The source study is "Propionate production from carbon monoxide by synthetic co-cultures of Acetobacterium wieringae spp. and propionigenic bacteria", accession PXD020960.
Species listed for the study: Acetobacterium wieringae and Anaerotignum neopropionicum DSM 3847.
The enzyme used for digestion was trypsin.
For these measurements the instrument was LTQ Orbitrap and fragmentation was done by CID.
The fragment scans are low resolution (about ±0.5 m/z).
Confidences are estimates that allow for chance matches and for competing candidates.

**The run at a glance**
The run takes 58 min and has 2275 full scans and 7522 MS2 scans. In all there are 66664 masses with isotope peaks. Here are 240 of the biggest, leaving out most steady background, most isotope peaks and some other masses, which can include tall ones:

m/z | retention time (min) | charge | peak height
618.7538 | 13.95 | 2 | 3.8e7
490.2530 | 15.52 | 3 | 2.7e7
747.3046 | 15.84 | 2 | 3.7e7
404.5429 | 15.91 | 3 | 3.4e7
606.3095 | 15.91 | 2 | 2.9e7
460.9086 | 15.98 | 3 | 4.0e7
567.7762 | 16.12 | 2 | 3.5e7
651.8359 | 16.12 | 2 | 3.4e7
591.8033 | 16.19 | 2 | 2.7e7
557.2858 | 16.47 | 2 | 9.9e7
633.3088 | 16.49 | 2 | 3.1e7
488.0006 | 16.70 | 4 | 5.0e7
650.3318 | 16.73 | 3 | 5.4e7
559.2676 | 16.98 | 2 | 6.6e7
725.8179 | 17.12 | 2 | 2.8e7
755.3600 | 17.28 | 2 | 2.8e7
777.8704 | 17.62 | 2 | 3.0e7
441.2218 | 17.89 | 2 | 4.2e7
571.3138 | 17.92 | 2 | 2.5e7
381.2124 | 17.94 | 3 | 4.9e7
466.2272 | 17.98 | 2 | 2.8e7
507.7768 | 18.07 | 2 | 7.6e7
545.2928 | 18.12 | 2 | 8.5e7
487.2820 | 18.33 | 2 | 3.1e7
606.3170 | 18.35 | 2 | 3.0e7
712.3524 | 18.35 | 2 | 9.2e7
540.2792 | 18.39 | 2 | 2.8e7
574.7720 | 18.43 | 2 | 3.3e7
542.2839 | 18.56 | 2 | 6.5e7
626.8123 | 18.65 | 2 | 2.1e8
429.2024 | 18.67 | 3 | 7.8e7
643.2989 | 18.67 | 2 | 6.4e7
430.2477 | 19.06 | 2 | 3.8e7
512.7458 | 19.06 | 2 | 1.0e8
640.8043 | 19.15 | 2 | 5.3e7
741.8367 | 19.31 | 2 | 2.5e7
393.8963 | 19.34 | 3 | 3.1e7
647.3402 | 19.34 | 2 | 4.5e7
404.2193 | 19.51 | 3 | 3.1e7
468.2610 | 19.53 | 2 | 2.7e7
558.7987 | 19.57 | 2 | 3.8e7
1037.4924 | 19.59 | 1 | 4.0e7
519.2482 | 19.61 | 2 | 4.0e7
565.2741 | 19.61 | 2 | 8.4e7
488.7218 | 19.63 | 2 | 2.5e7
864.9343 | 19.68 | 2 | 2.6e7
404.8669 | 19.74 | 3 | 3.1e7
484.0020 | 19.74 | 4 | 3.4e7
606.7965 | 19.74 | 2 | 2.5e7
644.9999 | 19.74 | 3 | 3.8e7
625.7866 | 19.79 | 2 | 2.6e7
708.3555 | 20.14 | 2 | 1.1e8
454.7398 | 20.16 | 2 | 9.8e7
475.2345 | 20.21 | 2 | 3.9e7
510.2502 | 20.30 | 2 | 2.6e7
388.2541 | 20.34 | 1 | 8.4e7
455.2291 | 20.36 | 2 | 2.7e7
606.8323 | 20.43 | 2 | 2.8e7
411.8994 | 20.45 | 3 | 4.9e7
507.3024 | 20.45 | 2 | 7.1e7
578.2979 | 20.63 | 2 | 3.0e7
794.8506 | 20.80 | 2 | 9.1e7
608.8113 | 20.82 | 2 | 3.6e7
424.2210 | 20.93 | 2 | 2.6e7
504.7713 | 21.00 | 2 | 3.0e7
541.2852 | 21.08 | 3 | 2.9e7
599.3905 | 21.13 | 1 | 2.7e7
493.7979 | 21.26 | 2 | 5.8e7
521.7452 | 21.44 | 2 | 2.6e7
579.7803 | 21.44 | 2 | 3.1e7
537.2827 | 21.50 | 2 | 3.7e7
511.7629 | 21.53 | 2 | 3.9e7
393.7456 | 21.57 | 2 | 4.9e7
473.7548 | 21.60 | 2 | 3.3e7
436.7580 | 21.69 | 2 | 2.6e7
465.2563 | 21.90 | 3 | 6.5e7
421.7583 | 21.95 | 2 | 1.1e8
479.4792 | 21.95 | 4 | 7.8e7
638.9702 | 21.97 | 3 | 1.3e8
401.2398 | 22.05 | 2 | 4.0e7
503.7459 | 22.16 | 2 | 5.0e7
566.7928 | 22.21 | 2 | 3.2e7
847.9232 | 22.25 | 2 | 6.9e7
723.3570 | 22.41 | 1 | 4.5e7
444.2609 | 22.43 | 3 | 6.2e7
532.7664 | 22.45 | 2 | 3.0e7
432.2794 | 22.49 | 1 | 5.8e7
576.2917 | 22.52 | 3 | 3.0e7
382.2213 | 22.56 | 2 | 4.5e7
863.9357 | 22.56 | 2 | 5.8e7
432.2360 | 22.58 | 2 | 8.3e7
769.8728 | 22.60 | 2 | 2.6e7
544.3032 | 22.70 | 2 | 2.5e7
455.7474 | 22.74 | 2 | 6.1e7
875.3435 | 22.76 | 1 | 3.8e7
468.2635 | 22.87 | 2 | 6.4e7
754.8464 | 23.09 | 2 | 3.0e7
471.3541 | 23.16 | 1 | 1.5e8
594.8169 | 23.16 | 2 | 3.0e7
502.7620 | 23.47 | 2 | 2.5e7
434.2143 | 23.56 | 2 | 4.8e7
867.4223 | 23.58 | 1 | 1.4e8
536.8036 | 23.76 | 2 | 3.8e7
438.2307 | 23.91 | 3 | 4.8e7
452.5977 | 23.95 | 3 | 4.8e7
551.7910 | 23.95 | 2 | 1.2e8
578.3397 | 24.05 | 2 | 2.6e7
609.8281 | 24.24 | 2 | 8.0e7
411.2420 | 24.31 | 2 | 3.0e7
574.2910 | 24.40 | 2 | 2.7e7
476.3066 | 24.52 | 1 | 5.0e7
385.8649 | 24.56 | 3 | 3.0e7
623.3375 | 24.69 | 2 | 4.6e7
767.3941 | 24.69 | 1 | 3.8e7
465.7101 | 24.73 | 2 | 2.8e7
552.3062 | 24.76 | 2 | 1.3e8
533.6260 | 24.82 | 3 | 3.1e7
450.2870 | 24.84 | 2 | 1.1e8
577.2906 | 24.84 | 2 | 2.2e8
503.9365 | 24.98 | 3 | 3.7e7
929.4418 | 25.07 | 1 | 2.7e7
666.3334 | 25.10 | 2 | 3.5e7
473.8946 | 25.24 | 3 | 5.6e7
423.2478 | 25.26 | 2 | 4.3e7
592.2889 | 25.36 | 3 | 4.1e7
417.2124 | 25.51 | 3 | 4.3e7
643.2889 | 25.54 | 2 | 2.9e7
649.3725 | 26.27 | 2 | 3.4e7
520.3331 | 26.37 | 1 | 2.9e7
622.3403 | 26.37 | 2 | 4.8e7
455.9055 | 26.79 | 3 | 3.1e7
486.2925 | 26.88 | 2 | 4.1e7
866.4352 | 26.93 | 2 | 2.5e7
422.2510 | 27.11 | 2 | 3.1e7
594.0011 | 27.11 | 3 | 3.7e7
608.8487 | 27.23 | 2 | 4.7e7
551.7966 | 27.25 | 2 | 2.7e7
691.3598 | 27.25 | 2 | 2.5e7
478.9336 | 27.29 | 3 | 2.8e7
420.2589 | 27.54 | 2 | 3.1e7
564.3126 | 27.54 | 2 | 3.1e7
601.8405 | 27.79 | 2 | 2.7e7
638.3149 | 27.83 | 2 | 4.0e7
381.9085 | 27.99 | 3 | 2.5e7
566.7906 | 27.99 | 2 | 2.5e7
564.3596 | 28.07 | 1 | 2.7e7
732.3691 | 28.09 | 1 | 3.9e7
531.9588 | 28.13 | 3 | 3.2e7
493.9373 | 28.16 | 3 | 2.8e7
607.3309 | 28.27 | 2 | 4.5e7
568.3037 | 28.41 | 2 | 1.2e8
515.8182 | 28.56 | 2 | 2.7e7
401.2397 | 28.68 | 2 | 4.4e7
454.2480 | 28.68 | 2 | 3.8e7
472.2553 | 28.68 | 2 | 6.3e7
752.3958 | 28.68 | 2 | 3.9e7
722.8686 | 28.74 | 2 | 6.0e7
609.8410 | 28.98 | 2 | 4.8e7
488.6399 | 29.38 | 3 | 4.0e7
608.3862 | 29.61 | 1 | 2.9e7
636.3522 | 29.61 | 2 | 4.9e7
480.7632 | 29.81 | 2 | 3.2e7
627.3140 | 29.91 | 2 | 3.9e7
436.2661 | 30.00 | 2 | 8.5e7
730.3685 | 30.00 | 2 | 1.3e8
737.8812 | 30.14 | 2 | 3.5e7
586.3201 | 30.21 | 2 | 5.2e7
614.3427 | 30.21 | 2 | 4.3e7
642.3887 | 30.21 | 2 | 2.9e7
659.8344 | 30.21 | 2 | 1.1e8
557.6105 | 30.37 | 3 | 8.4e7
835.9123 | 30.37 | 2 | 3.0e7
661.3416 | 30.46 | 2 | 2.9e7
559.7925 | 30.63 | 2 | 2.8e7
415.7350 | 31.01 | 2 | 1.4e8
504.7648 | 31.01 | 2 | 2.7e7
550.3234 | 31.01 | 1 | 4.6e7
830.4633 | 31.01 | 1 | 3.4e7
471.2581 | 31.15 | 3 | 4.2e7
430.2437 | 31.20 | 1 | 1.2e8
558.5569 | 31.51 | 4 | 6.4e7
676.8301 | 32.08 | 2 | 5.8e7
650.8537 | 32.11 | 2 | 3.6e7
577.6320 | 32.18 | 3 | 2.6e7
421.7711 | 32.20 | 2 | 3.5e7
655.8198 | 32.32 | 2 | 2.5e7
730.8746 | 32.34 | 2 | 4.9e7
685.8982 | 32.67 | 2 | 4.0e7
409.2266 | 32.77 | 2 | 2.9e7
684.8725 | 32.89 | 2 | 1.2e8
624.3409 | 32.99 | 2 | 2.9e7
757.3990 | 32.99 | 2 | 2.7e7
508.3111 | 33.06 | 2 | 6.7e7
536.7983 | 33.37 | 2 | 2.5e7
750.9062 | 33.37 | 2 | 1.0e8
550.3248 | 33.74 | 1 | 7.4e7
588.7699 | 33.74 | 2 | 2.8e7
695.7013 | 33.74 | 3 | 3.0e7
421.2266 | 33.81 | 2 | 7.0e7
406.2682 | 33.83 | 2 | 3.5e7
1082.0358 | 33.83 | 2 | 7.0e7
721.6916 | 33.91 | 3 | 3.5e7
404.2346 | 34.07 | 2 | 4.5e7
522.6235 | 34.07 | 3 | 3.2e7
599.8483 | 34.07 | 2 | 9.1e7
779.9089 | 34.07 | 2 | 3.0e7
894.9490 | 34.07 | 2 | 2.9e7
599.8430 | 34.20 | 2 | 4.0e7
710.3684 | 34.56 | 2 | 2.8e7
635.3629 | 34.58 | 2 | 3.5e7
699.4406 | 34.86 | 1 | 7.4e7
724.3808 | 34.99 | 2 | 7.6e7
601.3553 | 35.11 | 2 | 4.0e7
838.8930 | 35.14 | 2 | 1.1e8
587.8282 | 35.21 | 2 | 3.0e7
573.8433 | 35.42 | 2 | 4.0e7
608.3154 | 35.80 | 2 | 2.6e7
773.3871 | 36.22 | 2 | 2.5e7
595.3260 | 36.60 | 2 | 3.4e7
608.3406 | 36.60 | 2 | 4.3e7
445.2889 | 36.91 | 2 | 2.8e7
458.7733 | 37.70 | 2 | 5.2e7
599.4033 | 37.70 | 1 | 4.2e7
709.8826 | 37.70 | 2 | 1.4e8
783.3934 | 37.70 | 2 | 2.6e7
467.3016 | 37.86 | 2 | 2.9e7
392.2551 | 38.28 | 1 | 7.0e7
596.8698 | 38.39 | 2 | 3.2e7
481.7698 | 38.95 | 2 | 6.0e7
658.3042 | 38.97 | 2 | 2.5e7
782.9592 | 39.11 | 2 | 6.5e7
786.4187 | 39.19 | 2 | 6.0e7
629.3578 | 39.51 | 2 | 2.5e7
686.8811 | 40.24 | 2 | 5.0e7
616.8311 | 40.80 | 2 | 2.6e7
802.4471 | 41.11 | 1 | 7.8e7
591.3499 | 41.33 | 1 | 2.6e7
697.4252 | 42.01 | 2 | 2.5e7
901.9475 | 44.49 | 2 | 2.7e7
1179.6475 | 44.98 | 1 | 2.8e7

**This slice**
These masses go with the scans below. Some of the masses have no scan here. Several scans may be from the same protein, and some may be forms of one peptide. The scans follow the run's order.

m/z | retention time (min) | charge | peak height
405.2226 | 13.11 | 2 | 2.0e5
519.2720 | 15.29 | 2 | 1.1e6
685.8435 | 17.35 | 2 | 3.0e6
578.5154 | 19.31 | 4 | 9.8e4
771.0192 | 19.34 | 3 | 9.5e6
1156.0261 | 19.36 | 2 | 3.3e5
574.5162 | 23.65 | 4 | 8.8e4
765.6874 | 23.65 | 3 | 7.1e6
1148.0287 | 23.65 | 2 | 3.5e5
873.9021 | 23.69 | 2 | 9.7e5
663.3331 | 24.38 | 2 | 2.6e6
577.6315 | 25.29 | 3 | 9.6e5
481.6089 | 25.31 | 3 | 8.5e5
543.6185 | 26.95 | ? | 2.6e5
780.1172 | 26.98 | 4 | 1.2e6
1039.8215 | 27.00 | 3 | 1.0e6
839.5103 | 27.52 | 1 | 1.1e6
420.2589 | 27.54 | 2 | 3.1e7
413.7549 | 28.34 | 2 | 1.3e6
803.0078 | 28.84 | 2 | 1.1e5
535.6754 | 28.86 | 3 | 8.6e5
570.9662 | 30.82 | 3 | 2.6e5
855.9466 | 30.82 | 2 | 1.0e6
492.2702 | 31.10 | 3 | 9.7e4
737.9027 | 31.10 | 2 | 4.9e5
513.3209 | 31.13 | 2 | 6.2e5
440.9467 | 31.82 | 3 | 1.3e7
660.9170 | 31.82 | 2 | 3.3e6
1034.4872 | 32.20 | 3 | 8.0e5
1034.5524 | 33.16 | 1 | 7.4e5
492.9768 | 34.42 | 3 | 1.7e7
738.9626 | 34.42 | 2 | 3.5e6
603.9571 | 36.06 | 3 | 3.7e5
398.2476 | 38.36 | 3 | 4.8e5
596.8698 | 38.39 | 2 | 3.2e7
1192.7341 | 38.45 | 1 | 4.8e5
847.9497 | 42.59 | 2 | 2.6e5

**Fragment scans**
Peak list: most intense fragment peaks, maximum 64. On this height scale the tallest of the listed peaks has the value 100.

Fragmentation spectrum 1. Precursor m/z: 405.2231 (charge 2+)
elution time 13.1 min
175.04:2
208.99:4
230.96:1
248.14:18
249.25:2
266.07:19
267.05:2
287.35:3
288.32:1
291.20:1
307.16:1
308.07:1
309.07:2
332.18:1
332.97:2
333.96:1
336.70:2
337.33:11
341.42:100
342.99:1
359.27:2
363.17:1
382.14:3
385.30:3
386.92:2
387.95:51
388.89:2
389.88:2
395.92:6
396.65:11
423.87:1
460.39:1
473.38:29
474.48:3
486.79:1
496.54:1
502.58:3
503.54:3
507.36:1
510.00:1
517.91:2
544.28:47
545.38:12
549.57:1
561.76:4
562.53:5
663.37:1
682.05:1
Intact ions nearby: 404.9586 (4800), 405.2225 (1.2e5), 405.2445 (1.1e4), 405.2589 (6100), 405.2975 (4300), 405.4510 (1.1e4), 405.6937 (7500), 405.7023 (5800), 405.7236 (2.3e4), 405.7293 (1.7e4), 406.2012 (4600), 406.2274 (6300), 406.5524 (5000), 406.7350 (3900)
Top hit: GAHAANIR
Confidence: 99%
Peak assignments: y1+ 175.04, y4+ 473.38, y5+ 544.28, y6++ 341.42, b3+ 266.07, b4+ 337.33, y3-NH3+ 385.30, b3-H2O+ 248.14, y4+ 13C 474.48, y5+ 13C 545.38

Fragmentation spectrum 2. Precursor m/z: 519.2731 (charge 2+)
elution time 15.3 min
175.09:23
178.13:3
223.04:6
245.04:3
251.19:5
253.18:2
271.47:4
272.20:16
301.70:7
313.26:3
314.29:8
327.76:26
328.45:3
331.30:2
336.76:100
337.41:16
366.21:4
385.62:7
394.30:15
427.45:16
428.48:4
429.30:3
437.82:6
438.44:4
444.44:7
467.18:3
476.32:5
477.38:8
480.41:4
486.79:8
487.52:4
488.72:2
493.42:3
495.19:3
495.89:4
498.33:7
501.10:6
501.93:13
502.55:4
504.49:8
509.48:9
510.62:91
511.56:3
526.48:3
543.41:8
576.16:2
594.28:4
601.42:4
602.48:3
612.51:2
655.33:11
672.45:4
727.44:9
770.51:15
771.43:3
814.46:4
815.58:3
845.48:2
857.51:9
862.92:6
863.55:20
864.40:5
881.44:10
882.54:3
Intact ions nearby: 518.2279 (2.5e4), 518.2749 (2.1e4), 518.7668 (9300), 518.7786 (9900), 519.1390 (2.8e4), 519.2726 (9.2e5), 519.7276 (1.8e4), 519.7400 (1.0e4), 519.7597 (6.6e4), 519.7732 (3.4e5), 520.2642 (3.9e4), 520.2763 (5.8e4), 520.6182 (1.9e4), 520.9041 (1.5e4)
Top hit: YSDEVIRR
Confidence: 99%
Peak assignments: y1+ 175.09, y2+ 331.30, y3+ 444.44, y4+ 543.41, y4++ 272.20, y5+ 672.45, y5++ 336.76, y6++ 394.30, b2+ 251.19, b3+ 366.21, b4+ 495.19, b5+ 594.28, b7+ 863.55, y2-H2O+ 313.26, y2-NH3+ 314.29, y3-NH3+ 427.45, y4-NH3+ 526.48, y5-NH3+ 655.33, y5-H2O++ 327.76, y6-NH3+ 770.51, y7-NH3+ 857.51, b4-H2O+ 477.38, b7-H2O+ 845.48, precursor-H2O++ 510.62, y3-NH3+ 13C 428.48, y6-NH3+ 13C 771.43, b7+ 13C 864.40

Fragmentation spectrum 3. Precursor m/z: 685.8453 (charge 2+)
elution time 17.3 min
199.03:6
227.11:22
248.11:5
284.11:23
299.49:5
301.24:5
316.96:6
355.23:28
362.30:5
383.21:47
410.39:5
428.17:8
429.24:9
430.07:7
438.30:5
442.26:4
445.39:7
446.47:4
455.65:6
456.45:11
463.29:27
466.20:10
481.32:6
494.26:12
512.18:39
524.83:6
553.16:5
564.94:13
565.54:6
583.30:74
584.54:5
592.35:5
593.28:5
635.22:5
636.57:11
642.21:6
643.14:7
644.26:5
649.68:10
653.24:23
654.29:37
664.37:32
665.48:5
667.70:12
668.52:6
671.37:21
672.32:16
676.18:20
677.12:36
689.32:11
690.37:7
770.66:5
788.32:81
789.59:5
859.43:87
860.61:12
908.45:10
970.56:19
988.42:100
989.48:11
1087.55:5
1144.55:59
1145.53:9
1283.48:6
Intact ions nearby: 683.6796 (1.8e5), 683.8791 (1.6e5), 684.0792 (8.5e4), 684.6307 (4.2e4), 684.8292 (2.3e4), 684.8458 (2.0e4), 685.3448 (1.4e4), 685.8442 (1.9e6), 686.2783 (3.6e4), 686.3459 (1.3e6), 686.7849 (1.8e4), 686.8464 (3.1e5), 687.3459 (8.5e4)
Top hit: PEGVEAVPETNTK
Confidence: 99%
Peak assignments: y2+ 248.11, y3+ 362.30, y4+ 463.29, y5+ 592.35, y6+ 689.32, y7+ 788.32, y8+ 859.43, y9+ 988.42, y10+ 1087.55, y11+ 1144.55, b2+ 227.11, b3+ 284.11, b4+ 383.21, b5+ 512.18, b6+ 583.30, b9+ 908.45, y6-H2O+ 671.37, y9-H2O+ 970.56, b5-H2O+ 494.26, b7-H2O+ 664.37, a2+ 199.03, a4+ 355.23, precursor-H2O++ 677.12, b7-H2O+ 13C 665.48, y8+ 13C 860.61, y9+ 13C 989.48, y11+ 13C 1145.53

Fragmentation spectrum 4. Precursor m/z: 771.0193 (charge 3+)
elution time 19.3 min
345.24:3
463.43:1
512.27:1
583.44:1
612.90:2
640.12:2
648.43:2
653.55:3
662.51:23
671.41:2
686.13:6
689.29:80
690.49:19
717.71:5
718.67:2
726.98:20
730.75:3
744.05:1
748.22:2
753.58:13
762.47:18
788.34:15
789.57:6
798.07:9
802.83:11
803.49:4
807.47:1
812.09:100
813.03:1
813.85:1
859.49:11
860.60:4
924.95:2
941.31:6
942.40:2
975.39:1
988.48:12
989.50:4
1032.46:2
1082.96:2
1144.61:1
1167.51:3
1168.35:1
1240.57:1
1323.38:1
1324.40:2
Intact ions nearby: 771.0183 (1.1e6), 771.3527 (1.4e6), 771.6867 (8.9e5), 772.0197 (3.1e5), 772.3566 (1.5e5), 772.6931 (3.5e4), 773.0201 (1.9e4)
Against scan 3, the neutral mass is about 940.36 Da heavier. The peaks in common include that scan's y6+, y7+, y8+, y9+ and y11+. Moved by the same mass: scan 3's b2+ to 1167.51 (b10+ here).
Top hit: SHPVEM(+15.99)EDPEGVEAVPETNTK
Confidence: 99%
Peak assignments: y6+ 689.29, y7+ 788.34, y8+ 859.49, y9+ 988.48, y11+ 1144.61, y13++ 686.13, b8+ 941.31, b10+ 1167.51, b11++ 612.90, b12++ 662.51, b13++ 726.98, b14++ 762.47, b15++ 812.09, b19++ 1032.46, b13-H2O++ 717.71, b14-H2O++ 753.58, b15-H2O++ 802.83, y6+ 13C 690.49, y8+ 13C 860.60, b8+ 13C 942.40, y9+ 13C 989.50, b10+ 13C 1168.35

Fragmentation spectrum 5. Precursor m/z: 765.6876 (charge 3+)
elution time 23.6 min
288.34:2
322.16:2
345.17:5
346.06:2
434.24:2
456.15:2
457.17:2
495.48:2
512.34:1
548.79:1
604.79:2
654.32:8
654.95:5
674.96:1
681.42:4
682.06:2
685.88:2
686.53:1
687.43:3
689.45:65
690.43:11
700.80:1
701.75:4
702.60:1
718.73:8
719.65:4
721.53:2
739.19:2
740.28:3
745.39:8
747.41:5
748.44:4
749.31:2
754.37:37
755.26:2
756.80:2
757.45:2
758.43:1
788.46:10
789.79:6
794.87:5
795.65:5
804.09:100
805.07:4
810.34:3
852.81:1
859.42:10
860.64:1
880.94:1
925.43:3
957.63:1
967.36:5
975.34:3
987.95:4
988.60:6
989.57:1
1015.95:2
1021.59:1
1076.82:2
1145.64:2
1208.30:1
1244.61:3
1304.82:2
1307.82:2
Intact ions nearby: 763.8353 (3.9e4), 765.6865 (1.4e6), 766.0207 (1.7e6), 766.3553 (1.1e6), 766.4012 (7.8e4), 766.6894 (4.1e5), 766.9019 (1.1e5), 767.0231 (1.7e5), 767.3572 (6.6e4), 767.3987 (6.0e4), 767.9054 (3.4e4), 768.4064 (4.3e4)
Against scan 4, this peptide measures about 16.00 Da lighter. The peaks in common include that scan's y6+, y7+, y8+, y9+ and y13++. Moved by the same mass, divided by the ion's charge: that scan's b8+ to 925.43, b12++ to 654.32, b14++ to 754.37, b15++ to 804.09.
Top hit: SHPVEMEDPEGVEAVPETNTK
Confidence: 99%
Peak assignments: y6+ 689.45, y7+ 788.46, y8+ 859.42, y9+ 988.60, y13++ 685.88, b6+ 681.42, b7+ 810.34, b8+ 925.43, b12++ 654.32, b14++ 754.37, b15++ 804.09, b14-H2O++ 745.39, y6+ 13C 690.43, y9+ 13C 989.57

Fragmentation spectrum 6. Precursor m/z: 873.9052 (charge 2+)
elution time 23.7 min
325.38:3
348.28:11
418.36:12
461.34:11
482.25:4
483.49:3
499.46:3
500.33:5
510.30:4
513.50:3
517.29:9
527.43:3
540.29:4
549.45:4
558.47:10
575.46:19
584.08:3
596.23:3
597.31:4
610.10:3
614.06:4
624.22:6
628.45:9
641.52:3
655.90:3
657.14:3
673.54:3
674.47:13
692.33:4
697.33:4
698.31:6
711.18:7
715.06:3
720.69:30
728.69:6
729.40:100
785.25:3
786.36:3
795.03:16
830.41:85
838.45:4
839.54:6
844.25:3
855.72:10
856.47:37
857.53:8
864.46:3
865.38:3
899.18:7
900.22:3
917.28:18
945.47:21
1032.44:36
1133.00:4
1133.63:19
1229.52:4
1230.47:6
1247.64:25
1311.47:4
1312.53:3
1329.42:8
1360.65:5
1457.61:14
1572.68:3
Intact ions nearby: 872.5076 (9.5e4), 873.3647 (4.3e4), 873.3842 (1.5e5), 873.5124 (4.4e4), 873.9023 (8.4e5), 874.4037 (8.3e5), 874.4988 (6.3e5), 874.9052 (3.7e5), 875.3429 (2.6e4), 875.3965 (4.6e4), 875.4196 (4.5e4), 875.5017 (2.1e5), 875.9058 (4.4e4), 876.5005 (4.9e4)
Top hit: TGMPINTSDPSEVGADR
Confidence: 99%
Peak assignments: y4+ 418.36, y5+ 517.29, y8+ 830.41, y9+ 945.47, y10+ 1032.44, y11+ 1133.63, y12+ 1247.64, y13+ 1360.65, y14++ 729.40, y15++ 795.03, b9+ 917.28, b13+ 1329.42, b16+ 1572.68, y6-H2O+ 628.45, y11-H2O++ 558.47, y12-H2O+ 1229.52, b5-H2O+ 482.25, b6-H2O+ 596.23, b6-NH3+ 597.31, b7-H2O+ 697.33, b7-NH3+ 698.31, b8-NH3+ 785.25, b13-H2O+ 1311.47, y14+ or b15+ 1457.61

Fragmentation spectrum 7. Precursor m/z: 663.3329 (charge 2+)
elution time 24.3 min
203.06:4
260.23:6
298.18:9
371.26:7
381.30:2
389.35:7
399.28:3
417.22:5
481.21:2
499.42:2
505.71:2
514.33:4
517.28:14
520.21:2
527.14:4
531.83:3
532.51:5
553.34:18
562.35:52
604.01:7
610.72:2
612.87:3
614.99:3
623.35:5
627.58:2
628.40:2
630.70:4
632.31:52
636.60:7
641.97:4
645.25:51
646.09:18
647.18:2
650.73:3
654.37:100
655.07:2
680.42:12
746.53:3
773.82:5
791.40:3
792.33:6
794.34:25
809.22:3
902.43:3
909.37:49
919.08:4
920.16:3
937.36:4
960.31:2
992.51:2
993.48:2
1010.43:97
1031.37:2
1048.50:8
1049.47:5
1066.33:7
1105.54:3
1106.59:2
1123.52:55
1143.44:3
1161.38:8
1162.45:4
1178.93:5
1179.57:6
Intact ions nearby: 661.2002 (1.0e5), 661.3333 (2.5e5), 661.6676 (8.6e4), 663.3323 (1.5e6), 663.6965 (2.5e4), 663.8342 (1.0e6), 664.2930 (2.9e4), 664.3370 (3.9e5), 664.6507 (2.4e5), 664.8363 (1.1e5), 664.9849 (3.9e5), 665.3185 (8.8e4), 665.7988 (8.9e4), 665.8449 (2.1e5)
Top hit: TTLTDNYQELK
Confidence: 99%
Peak assignments: y2+ 260.23, y4+ 517.28, y5+ 680.42, y6+ 794.34, y7+ 909.37, y8+ 1010.43, y8++ 505.71, y9+ 1123.52, y9++ 562.35, y10++ 612.87, b2+ 203.06, b4+ 417.22, b7+ 809.22, b8+ 937.36, b9+ 1066.33, b10+ 1179.57, y3-H2O+ 371.26, y8-H2O+ 992.51, y9-H2O+ 1105.54, y9-H2O++ 553.34, b3-H2O+ 298.18, b4-H2O+ 399.28, b5-H2O+ 514.33, b6-H2O+ 628.40, b7-H2O+ 791.40, b7-NH3+ 792.33, b9-H2O+ 1048.50, precursor-H2O++ 654.37

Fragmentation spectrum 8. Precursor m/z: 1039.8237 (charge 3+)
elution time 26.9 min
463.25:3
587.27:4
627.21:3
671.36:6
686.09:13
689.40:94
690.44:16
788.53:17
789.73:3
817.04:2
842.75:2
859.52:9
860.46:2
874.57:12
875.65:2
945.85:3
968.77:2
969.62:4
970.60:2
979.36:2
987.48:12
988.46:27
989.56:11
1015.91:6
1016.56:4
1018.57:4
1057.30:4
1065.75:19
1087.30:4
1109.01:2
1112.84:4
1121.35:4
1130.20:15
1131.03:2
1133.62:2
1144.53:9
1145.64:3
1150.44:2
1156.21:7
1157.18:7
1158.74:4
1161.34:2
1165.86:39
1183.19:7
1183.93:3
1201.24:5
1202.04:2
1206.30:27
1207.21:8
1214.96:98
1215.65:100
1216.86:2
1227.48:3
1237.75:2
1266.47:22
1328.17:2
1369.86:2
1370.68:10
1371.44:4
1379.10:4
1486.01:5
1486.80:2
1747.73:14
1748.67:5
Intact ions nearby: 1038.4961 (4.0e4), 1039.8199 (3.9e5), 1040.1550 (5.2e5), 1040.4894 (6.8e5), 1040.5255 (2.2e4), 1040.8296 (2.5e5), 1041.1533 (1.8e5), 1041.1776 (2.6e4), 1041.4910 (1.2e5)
Relative to scan 4, this peptide measures about 806.41 Da heavier. The peaks in common include scan 4's y6+, y7+, y8+, y9+, y11+ and y13++. Shifted by that mass, divided by the ion's charge: that scan's b8+ to 1747.73 (b15+ here), b11++ to 1015.91 (b18++ here), b12++ to 1065.75 (b19++ here), b13++ to 1130.20 (b20++ here), b14++ to 1165.86 (b21++ here).
Top hit: LVM(+15.99)NLGYSHPVEM(+15.99)EDPEGVEAVPETNTK
Confidence: 99%
Peak assignments: y4+ 463.25, y6+ 689.40, y7+ 788.53, y8+ 859.52, y9+ 988.46, y11+ 1144.53, y13+ 1370.68, y13++ 686.09, y17++ 945.85, y20++ 1112.84, y21++ 1156.21, y23++ 1266.47, b5+ 587.27, b11+ 1227.48, b14++ 817.04, b15+ 1747.73, b15++ 874.57, b17++ 987.48, b18++ 1015.91, b19++ 1065.75, b20++ 1130.20, b21++ 1165.86, b22++ 1214.96, b24++ 1328.17, y6-H2O+ 671.36, b22-H2O++ 1206.30, y6+ 13C 690.44, y7+ 13C 789.73, y8+ 13C 860.46, y9+ 13C 989.56, y11+ 13C 1145.64, b15+ 13C 1748.67

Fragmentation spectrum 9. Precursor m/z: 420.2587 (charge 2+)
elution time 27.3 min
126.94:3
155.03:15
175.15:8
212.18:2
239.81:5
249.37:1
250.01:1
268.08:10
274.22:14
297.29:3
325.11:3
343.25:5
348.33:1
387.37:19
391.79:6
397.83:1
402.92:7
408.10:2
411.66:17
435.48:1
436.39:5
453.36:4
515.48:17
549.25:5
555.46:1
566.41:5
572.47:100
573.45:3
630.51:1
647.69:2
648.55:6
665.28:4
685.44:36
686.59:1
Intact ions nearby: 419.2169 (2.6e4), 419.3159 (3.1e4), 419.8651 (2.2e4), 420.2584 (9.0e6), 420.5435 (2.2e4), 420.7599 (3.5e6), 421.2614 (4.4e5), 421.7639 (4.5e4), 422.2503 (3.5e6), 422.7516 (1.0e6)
Top hit: GPLGQLVR
Confidence: 99%
Peak assignments: y1+ 175.15, y2+ 274.22, y3+ 387.37, y4+ 515.48, y5+ 572.47, y6+ 685.44, y6++ 343.25, y7++ 391.79, b2+ 155.03, b3+ 268.08, b4+ 325.11, b5+ 453.36, b6+ 566.41, b7+ 665.28, b5-NH3+ 436.39, b6-NH3+ 549.25, b7-NH3+ 648.55, a2+ 126.94, a4+ 297.29, y5+ 13C 573.45, y6+ 13C 686.59

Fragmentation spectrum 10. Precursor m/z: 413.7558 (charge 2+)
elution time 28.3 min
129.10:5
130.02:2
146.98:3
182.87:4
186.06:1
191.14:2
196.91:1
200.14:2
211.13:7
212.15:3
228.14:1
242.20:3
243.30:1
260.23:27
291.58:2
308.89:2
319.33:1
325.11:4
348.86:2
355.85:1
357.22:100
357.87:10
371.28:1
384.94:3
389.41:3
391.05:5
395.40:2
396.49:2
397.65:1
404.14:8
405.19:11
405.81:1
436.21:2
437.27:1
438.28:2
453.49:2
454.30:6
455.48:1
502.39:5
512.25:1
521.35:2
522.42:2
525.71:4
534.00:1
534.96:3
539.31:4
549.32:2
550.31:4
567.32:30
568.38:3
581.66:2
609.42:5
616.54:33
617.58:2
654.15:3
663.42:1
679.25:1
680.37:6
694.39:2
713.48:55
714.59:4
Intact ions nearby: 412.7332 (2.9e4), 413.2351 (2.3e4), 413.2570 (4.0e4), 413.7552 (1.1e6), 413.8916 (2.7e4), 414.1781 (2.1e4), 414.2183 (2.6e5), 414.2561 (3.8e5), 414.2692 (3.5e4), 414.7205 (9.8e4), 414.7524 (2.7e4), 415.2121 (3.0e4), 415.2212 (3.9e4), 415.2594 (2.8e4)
Top hit: LPNIEIK
Confidence: 99%
Peak assignments: y2+ 260.23, y4+ 502.39, y5+ 616.54, y6+ 713.48, y6++ 357.22, b2+ 211.13, b3+ 325.11, b4+ 438.28, b5+ 567.32, b6+ 680.37, y1-H2O+ 129.10, y2-H2O+ 242.20, b5-NH3+ 550.31, a5+ 539.31, b5+ 13C 568.38, y5+ 13C 617.58, y6+ 13C 714.59

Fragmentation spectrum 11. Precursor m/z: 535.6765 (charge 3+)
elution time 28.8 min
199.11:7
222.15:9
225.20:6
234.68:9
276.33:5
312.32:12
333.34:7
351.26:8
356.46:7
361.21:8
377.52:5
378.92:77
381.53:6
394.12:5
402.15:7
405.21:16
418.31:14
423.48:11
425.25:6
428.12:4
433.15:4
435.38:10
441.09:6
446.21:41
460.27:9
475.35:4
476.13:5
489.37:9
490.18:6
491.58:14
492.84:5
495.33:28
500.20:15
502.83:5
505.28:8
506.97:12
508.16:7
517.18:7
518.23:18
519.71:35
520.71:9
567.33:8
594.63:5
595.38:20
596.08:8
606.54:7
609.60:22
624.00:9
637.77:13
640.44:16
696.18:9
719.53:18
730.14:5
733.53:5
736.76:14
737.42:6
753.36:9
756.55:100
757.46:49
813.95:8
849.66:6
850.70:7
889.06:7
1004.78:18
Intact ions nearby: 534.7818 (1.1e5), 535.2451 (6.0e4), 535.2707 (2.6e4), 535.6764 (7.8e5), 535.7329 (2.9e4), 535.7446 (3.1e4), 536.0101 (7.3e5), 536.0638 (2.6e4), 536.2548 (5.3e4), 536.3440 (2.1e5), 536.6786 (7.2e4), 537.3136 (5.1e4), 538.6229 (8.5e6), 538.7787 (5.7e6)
Top hit: VGKAPVAILPGVDIKK
Confidence: 99%
Peak assignments: y7+ 756.55, y7++ 378.92, y15++ 753.36, b7++ 312.32, b9+ 849.66, b13++ 609.60, b15++ 730.14, a7+ 595.38, y8++ or b5-H2O+ 435.38, y7+ 13C 757.46

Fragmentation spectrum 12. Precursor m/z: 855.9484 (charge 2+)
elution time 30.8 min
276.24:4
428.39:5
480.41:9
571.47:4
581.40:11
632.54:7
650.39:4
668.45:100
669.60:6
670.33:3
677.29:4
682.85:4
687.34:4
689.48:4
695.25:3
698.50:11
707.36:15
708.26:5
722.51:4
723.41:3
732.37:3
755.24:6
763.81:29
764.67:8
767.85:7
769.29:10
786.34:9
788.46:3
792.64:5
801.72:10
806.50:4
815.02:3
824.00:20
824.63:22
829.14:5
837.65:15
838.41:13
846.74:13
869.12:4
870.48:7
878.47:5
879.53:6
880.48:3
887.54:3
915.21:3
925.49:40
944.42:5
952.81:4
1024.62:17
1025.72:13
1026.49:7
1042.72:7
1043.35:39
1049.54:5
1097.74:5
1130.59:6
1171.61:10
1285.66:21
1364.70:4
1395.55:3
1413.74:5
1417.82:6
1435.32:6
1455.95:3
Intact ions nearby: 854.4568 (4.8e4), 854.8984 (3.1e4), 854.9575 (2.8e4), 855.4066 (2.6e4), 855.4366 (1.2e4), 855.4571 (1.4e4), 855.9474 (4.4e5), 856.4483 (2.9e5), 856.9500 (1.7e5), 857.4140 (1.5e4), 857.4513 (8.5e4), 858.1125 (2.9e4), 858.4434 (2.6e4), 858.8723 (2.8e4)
Top hit: ALIQNM(+15.99)VTGVSTGFTR
Confidence: 99%
Peak assignments: y2+ 276.24, y4+ 480.41, y5+ 581.40, y6+ 668.45, y8+ 824.63, y9+ 925.49, y10+ 1024.62, y11+ 1171.61, y12+ 1285.66, y13+ 1413.74, y13++ 707.36, y14++ 763.81, b6+ 687.34, b7+ 786.34, b8+ 887.54, b9+ 944.42, b10+ 1043.35, b11+ 1130.59, y6-H2O+ 650.39, y8-H2O+ 806.50, y13-H2O++ 698.50, b6-NH3+ 670.33, b7-NH3+ 769.29, b8-NH3+ 870.48, b14-H2O+ 1417.82, precursor-H2O++ 846.74, y6+ 13C 669.60, y10+ 13C 1025.72

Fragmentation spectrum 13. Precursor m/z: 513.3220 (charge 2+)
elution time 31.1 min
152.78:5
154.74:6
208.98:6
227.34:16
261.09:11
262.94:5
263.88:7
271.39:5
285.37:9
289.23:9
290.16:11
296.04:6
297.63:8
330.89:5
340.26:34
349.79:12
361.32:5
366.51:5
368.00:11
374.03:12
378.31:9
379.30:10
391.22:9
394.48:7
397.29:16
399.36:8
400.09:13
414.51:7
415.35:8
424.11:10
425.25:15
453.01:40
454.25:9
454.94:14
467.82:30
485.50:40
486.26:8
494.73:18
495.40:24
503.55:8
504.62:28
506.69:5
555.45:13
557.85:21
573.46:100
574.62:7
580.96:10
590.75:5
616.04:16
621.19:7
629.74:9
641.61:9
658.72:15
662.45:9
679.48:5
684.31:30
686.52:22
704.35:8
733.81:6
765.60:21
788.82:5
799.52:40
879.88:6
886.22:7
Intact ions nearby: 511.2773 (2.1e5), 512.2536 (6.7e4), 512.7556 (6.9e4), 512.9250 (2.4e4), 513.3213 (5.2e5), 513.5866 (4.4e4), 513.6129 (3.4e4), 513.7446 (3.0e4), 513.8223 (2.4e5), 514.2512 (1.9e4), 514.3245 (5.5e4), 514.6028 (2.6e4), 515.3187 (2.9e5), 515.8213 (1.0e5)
Top hit: IILLGTPGGGK
Confidence: 85%
Peak assignments: y3+ 261.09, y5+ 415.35, y7+ 573.46, y8+ 686.52, y9+ 799.52, b2+ 227.34, b3+ 340.26, b8+ 765.60, y7-H2O+ 555.45, precursor-H2O++ 504.62, y7+ 13C 574.62

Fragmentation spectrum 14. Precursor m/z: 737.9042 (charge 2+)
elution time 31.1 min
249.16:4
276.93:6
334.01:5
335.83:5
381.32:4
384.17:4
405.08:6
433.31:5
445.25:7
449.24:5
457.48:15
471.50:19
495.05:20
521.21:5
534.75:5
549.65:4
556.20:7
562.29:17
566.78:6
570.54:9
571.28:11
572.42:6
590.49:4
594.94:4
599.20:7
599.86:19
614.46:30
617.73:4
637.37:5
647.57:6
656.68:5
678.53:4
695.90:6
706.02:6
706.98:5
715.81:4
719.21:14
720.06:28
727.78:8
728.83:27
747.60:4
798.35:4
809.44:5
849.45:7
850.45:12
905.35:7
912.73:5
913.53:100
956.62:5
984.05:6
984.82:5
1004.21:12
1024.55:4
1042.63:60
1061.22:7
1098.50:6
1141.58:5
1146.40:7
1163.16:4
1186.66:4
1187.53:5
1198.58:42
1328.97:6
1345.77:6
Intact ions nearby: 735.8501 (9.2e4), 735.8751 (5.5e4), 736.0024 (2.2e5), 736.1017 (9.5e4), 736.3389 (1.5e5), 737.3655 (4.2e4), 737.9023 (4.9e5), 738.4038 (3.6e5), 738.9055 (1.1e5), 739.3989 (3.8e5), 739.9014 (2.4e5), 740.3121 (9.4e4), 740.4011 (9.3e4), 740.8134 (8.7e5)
Top hit: YIGVEPM(+15.99)VVGPGIK
Confidence: 99%
Peak assignments: y5+ 471.50, y6+ 570.54, y9+ 913.53, y9++ 457.48, y10+ 1042.63, y11+ 1141.58, y11++ 571.28, y12+ 1198.58, y12++ 599.86, b3+ 334.01, b4+ 433.31, b5+ 562.29, b8+ 905.35, y10-H2O+ 1024.55, a2+ 249.16, precursor-H2O++ 728.83

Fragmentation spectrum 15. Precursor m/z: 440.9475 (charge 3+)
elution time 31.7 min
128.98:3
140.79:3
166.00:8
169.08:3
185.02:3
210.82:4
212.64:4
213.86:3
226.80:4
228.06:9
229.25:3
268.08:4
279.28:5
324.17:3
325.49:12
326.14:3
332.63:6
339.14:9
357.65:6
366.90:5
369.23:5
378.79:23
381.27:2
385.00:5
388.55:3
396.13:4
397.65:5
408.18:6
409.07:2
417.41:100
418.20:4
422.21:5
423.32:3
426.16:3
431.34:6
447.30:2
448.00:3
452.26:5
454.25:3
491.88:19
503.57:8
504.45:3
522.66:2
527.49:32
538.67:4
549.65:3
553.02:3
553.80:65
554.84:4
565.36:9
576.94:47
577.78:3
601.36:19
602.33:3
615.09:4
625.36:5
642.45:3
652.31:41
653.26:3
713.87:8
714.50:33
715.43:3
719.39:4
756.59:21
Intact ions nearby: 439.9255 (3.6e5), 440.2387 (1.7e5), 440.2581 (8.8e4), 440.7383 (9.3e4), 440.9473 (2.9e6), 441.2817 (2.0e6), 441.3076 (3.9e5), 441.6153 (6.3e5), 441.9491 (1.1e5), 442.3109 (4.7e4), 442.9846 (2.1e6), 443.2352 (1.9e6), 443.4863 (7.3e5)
Relative to scan 11, the neutral mass is about 284.19 Da lighter. The peaks in common include that scan's y7+ and y7++. Moved by the same mass: scan 11's b9+ to 565.36 (b6+ here).
Top hit: APVAILPGVDIKK
Confidence: 99%
Peak assignments: y7+ 756.59, y7++ 378.79, y9++ 491.88, y10++ 527.49, y11++ 576.94, y12+++ 417.41, b2+ 169.08, b3+ 268.08, b4+ 339.14, b5+ 452.26, b6+ 565.36, b8+ 719.39

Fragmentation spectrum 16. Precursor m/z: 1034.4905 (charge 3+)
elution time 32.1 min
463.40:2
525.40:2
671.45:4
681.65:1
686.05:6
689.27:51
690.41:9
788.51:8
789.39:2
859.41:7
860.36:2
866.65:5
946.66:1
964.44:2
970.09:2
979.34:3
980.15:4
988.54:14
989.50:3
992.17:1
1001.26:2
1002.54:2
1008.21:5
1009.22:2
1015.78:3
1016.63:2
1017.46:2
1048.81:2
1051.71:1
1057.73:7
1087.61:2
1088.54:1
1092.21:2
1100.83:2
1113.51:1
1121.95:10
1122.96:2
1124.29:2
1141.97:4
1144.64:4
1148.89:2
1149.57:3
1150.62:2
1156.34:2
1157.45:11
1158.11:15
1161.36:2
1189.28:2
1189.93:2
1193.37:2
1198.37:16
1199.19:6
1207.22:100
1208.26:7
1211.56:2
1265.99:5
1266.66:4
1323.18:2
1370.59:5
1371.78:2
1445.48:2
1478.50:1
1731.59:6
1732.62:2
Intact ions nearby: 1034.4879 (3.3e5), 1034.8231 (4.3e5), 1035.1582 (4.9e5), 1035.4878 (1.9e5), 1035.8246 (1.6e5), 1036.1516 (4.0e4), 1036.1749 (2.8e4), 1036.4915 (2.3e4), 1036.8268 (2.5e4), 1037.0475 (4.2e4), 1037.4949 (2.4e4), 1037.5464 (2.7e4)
Against scan 8, this peptide measures about 16.00 Da lighter. Recurring here: scan 8's y6+, y7+, y8+, y9+, y11+, y13++, y21++ and y23++. Moved by the same mass, divided by the ion's charge: scan 8's b11+ to 1211.56, b15+ to 1731.59, b15++ to 866.65, b17++ to 979.34, b18++ to 1008.21.
Top hit: LVMNLGYSHPVEM(+15.99)EDPEGVEAVPETNTK
Confidence: 98%
Peak assignments: y6+ 689.27, y7+ 788.51, y8+ 859.41, y9+ 988.54, y11+ 1144.64, y13++ 686.05, y21++ 1156.34, y23++ 1265.99, b11+ 1211.56, b15+ 1731.59, b15++ 866.65, b17++ 979.34, b18++ 1008.21, b19++ 1057.73, b20++ 1121.95, b21++ 1157.45, b22++ 1207.22, b22-H2O++ or b22-NH3++ 1198.37, y6+ 13C 690.41, y7+ 13C 789.39, y8+ 13C 860.36, y9+ 13C 989.50, b15+ 13C 1732.62

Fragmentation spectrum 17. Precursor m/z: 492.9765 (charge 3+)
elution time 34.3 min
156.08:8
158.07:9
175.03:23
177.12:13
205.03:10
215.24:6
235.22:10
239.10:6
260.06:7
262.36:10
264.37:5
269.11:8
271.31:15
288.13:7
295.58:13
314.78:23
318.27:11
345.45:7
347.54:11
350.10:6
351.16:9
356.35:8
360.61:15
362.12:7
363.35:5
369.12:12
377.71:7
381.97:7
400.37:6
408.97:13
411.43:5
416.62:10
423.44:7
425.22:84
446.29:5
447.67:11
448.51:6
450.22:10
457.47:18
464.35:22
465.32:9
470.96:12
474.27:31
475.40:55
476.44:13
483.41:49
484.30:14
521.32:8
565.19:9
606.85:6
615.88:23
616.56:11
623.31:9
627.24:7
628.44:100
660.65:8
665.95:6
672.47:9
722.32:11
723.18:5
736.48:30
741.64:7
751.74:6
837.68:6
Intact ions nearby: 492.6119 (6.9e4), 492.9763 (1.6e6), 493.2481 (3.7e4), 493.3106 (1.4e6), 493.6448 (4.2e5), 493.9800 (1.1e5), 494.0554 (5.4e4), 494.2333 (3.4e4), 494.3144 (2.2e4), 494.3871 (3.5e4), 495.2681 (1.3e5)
Relative to scan 11, this peptide measures about 128.10 Da lighter. Moved by the same mass, divided by the ion's charge: that scan's b15++ to 665.95 (b14++ here), y7+ to 628.44 (y6+ here), y7++ to 314.78 (y6++ here).
Top hit: VGKAPVAILPGVDIK
Confidence: 99%
Peak assignments: y2+ 260.06, y4+ 474.27, y6+ 628.44, y6++ 314.78, y7+ 741.64, b4+ 356.35, b7+ 623.31, b8+ 736.48, b8++ 369.12, b9++ 425.22, b14++ 665.95

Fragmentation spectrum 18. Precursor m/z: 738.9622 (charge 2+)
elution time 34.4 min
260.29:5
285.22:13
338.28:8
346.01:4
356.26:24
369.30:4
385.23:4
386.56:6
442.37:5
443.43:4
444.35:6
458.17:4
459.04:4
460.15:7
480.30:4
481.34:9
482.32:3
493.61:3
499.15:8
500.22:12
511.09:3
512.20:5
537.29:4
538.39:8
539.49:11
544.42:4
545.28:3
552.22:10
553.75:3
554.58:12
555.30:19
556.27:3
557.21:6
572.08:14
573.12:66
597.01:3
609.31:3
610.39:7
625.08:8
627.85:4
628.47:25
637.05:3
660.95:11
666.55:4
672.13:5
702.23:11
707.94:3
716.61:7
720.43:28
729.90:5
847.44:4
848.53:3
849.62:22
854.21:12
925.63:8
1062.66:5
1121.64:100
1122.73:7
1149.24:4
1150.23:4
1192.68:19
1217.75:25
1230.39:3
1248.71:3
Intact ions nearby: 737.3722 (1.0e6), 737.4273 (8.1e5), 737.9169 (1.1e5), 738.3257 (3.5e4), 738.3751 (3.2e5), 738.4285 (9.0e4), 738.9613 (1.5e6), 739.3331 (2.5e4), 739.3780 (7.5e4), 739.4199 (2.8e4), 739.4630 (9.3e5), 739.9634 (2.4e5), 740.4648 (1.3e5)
Same neutral mass as scan 17, in a different charge state and at about the same time. Recurring here: scan 17's b4+, y2+ and y6+.
Top hit: VGKAPVAILPGVDIK
Confidence: 99%
Peak assignments: y2+ 260.29, y6+ 628.47, y9+ 925.63, y11+ 1121.64, y12+ 1192.68, y12++ 597.01, y13++ 660.95, b3+ 285.22, b4+ 356.26, b9+ 849.62, b13+ 1217.75, y6-H2O+ 610.39, b4-H2O+ 338.28, b6+ or b12++ 552.22, y11+ 13C 1122.73

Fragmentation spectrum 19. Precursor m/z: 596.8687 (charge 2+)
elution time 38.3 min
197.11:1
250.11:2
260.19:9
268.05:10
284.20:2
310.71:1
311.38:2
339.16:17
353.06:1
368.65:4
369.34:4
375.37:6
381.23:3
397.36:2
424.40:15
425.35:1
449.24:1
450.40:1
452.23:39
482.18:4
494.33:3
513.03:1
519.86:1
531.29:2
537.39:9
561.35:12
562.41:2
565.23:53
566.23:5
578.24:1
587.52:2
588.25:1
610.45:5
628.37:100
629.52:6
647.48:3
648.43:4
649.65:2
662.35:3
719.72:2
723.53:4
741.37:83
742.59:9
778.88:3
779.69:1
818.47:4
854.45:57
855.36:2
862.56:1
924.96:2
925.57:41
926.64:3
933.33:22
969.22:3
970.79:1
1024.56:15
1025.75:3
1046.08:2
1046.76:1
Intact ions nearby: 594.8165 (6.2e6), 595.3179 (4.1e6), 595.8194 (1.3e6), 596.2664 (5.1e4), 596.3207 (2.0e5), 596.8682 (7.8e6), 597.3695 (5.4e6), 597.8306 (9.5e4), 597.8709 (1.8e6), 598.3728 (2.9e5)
Against scan 15, the neutral mass is about 128.10 Da lighter. The peaks in common include that scan's b3+, b4+, b5+ and b6+. Moved by the same mass: scan 15's y7+ to 628.37 (y6+ here).
Top hit: APVAILPGVDIK
Confidence: 99%
Peak assignments: y2+ 260.19, y5+ 531.29, y6+ 628.37, y7+ 741.37, y8+ 854.45, y9+ 925.57, y10+ 1024.56, y11++ 561.35, b3+ 268.05, b4+ 339.16, b5+ 452.23, b6+ 565.23, b7+ 662.35, b9+ 818.47, b10+ 933.33, y6-H2O+ 610.45, y7-H2O+ 723.53, b3-H2O+ 250.11, a6+ 537.39, b6+ 13C 566.23, y6+ 13C 629.52, y8+ 13C 855.36, y9+ 13C 926.64, y10+ 13C 1025.75

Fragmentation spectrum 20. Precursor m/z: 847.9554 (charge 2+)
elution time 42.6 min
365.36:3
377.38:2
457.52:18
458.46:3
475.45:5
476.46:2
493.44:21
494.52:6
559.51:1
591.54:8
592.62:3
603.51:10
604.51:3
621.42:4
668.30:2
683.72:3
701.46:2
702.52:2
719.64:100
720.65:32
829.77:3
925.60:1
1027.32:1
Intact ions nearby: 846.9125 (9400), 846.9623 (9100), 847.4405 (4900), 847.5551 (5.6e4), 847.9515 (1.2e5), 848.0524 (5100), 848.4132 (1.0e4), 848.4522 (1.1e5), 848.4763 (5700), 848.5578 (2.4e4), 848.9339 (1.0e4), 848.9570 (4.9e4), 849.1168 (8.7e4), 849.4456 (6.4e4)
Top hit: ALIQNMVTGVSTGFTR
Confidence: 60%
Peak assignments: y6+ 668.30

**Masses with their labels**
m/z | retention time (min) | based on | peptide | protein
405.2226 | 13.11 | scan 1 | GAHAANIR | rplF
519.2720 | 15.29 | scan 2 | YSDEVIRR | rplF
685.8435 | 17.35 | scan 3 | PEGVEAVPETNTK | rplF
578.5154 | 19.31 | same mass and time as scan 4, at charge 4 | SHPVEM(+15.99)EDPEGVEAVPETNTK | rplF
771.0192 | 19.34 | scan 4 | SHPVEM(+15.99)EDPEGVEAVPETNTK | rplF
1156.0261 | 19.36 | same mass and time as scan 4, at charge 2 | SHPVEM(+15.99)EDPEGVEAVPETNTK | rplF
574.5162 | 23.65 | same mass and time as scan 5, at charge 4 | SHPVEMEDPEGVEAVPETNTK | rplF
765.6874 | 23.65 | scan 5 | SHPVEMEDPEGVEAVPETNTK | rplF
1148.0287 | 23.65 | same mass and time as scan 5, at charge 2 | SHPVEMEDPEGVEAVPETNTK | rplF
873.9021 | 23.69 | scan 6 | TGMPINTSDPSEVGADR | coaX
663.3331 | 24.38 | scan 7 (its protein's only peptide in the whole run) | TTLTDNYQELK | Uncharacterized protein (A0ABY6HB86) (rests on one peptide)
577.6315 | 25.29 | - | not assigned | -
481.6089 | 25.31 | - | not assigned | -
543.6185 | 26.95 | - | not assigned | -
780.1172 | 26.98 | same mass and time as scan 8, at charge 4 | LVM(+15.99)NLGYSHPVEM(+15.99)EDPEGVEAVPETNTK | rplF
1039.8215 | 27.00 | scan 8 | LVM(+15.99)NLGYSHPVEM(+15.99)EDPEGVEAVPETNTK | rplF
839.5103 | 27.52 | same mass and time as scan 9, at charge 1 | GPLGQLVR | rplF
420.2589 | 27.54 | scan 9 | GPLGQLVR | rplF
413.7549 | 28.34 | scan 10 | LPNIEIK | coaX
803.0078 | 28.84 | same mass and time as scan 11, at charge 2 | VGKAPVAILPGVDIKK | rplF
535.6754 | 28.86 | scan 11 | VGKAPVAILPGVDIKK | rplF
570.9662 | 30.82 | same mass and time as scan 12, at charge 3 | ALIQNM(+15.99)VTGVSTGFTR | rplF
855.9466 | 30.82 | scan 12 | ALIQNM(+15.99)VTGVSTGFTR | rplF
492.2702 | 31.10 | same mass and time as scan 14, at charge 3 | YIGVEPM(+15.99)VVGPGIK | coaX
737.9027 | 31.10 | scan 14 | YIGVEPM(+15.99)VVGPGIK | coaX
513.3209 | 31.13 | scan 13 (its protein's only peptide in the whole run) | IILLGTPGGGK | Adenylate kinase (A0A1F2PLY5) (rests on one peptide)
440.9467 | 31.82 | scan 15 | APVAILPGVDIKK | rplF
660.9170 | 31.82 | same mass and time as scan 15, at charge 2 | APVAILPGVDIKK | rplF
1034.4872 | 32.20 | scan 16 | LVMNLGYSHPVEM(+15.99)EDPEGVEAVPETNTK | rplF
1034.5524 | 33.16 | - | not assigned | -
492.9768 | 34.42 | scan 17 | VGKAPVAILPGVDIK | rplF
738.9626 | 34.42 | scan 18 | VGKAPVAILPGVDIK | rplF
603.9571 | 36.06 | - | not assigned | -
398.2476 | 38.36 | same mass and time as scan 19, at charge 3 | APVAILPGVDIK | rplF
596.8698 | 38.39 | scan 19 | APVAILPGVDIK | rplF
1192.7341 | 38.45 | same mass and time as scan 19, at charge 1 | APVAILPGVDIK | rplF
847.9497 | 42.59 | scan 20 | ALIQNMVTGVSTGFTR (uncertain) | rplF, if the peptide is right

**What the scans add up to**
- Scans 1, 2, 3, 4, 5, 8, 9, 11, 12, 15, 16, 17, 18 and 19: 11 peptides of Large ribosomal subunit protein uL6 (rplF, A0A1F2PM65, Acetobacterium wieringae). These scans cover residues 4-19, 28-35, 70-85, 103-130, 142-149 and 164-171 of its 178 residues. Scan 20 may belong here too.
- Scans 6, 10 and 14: 3 peptides of Type III pantothenate kinase (coaX, A0A5D0WJH4, Acetobacterium wieringae). These scans cover residues 80-110 and 168-174 of its 256 residues.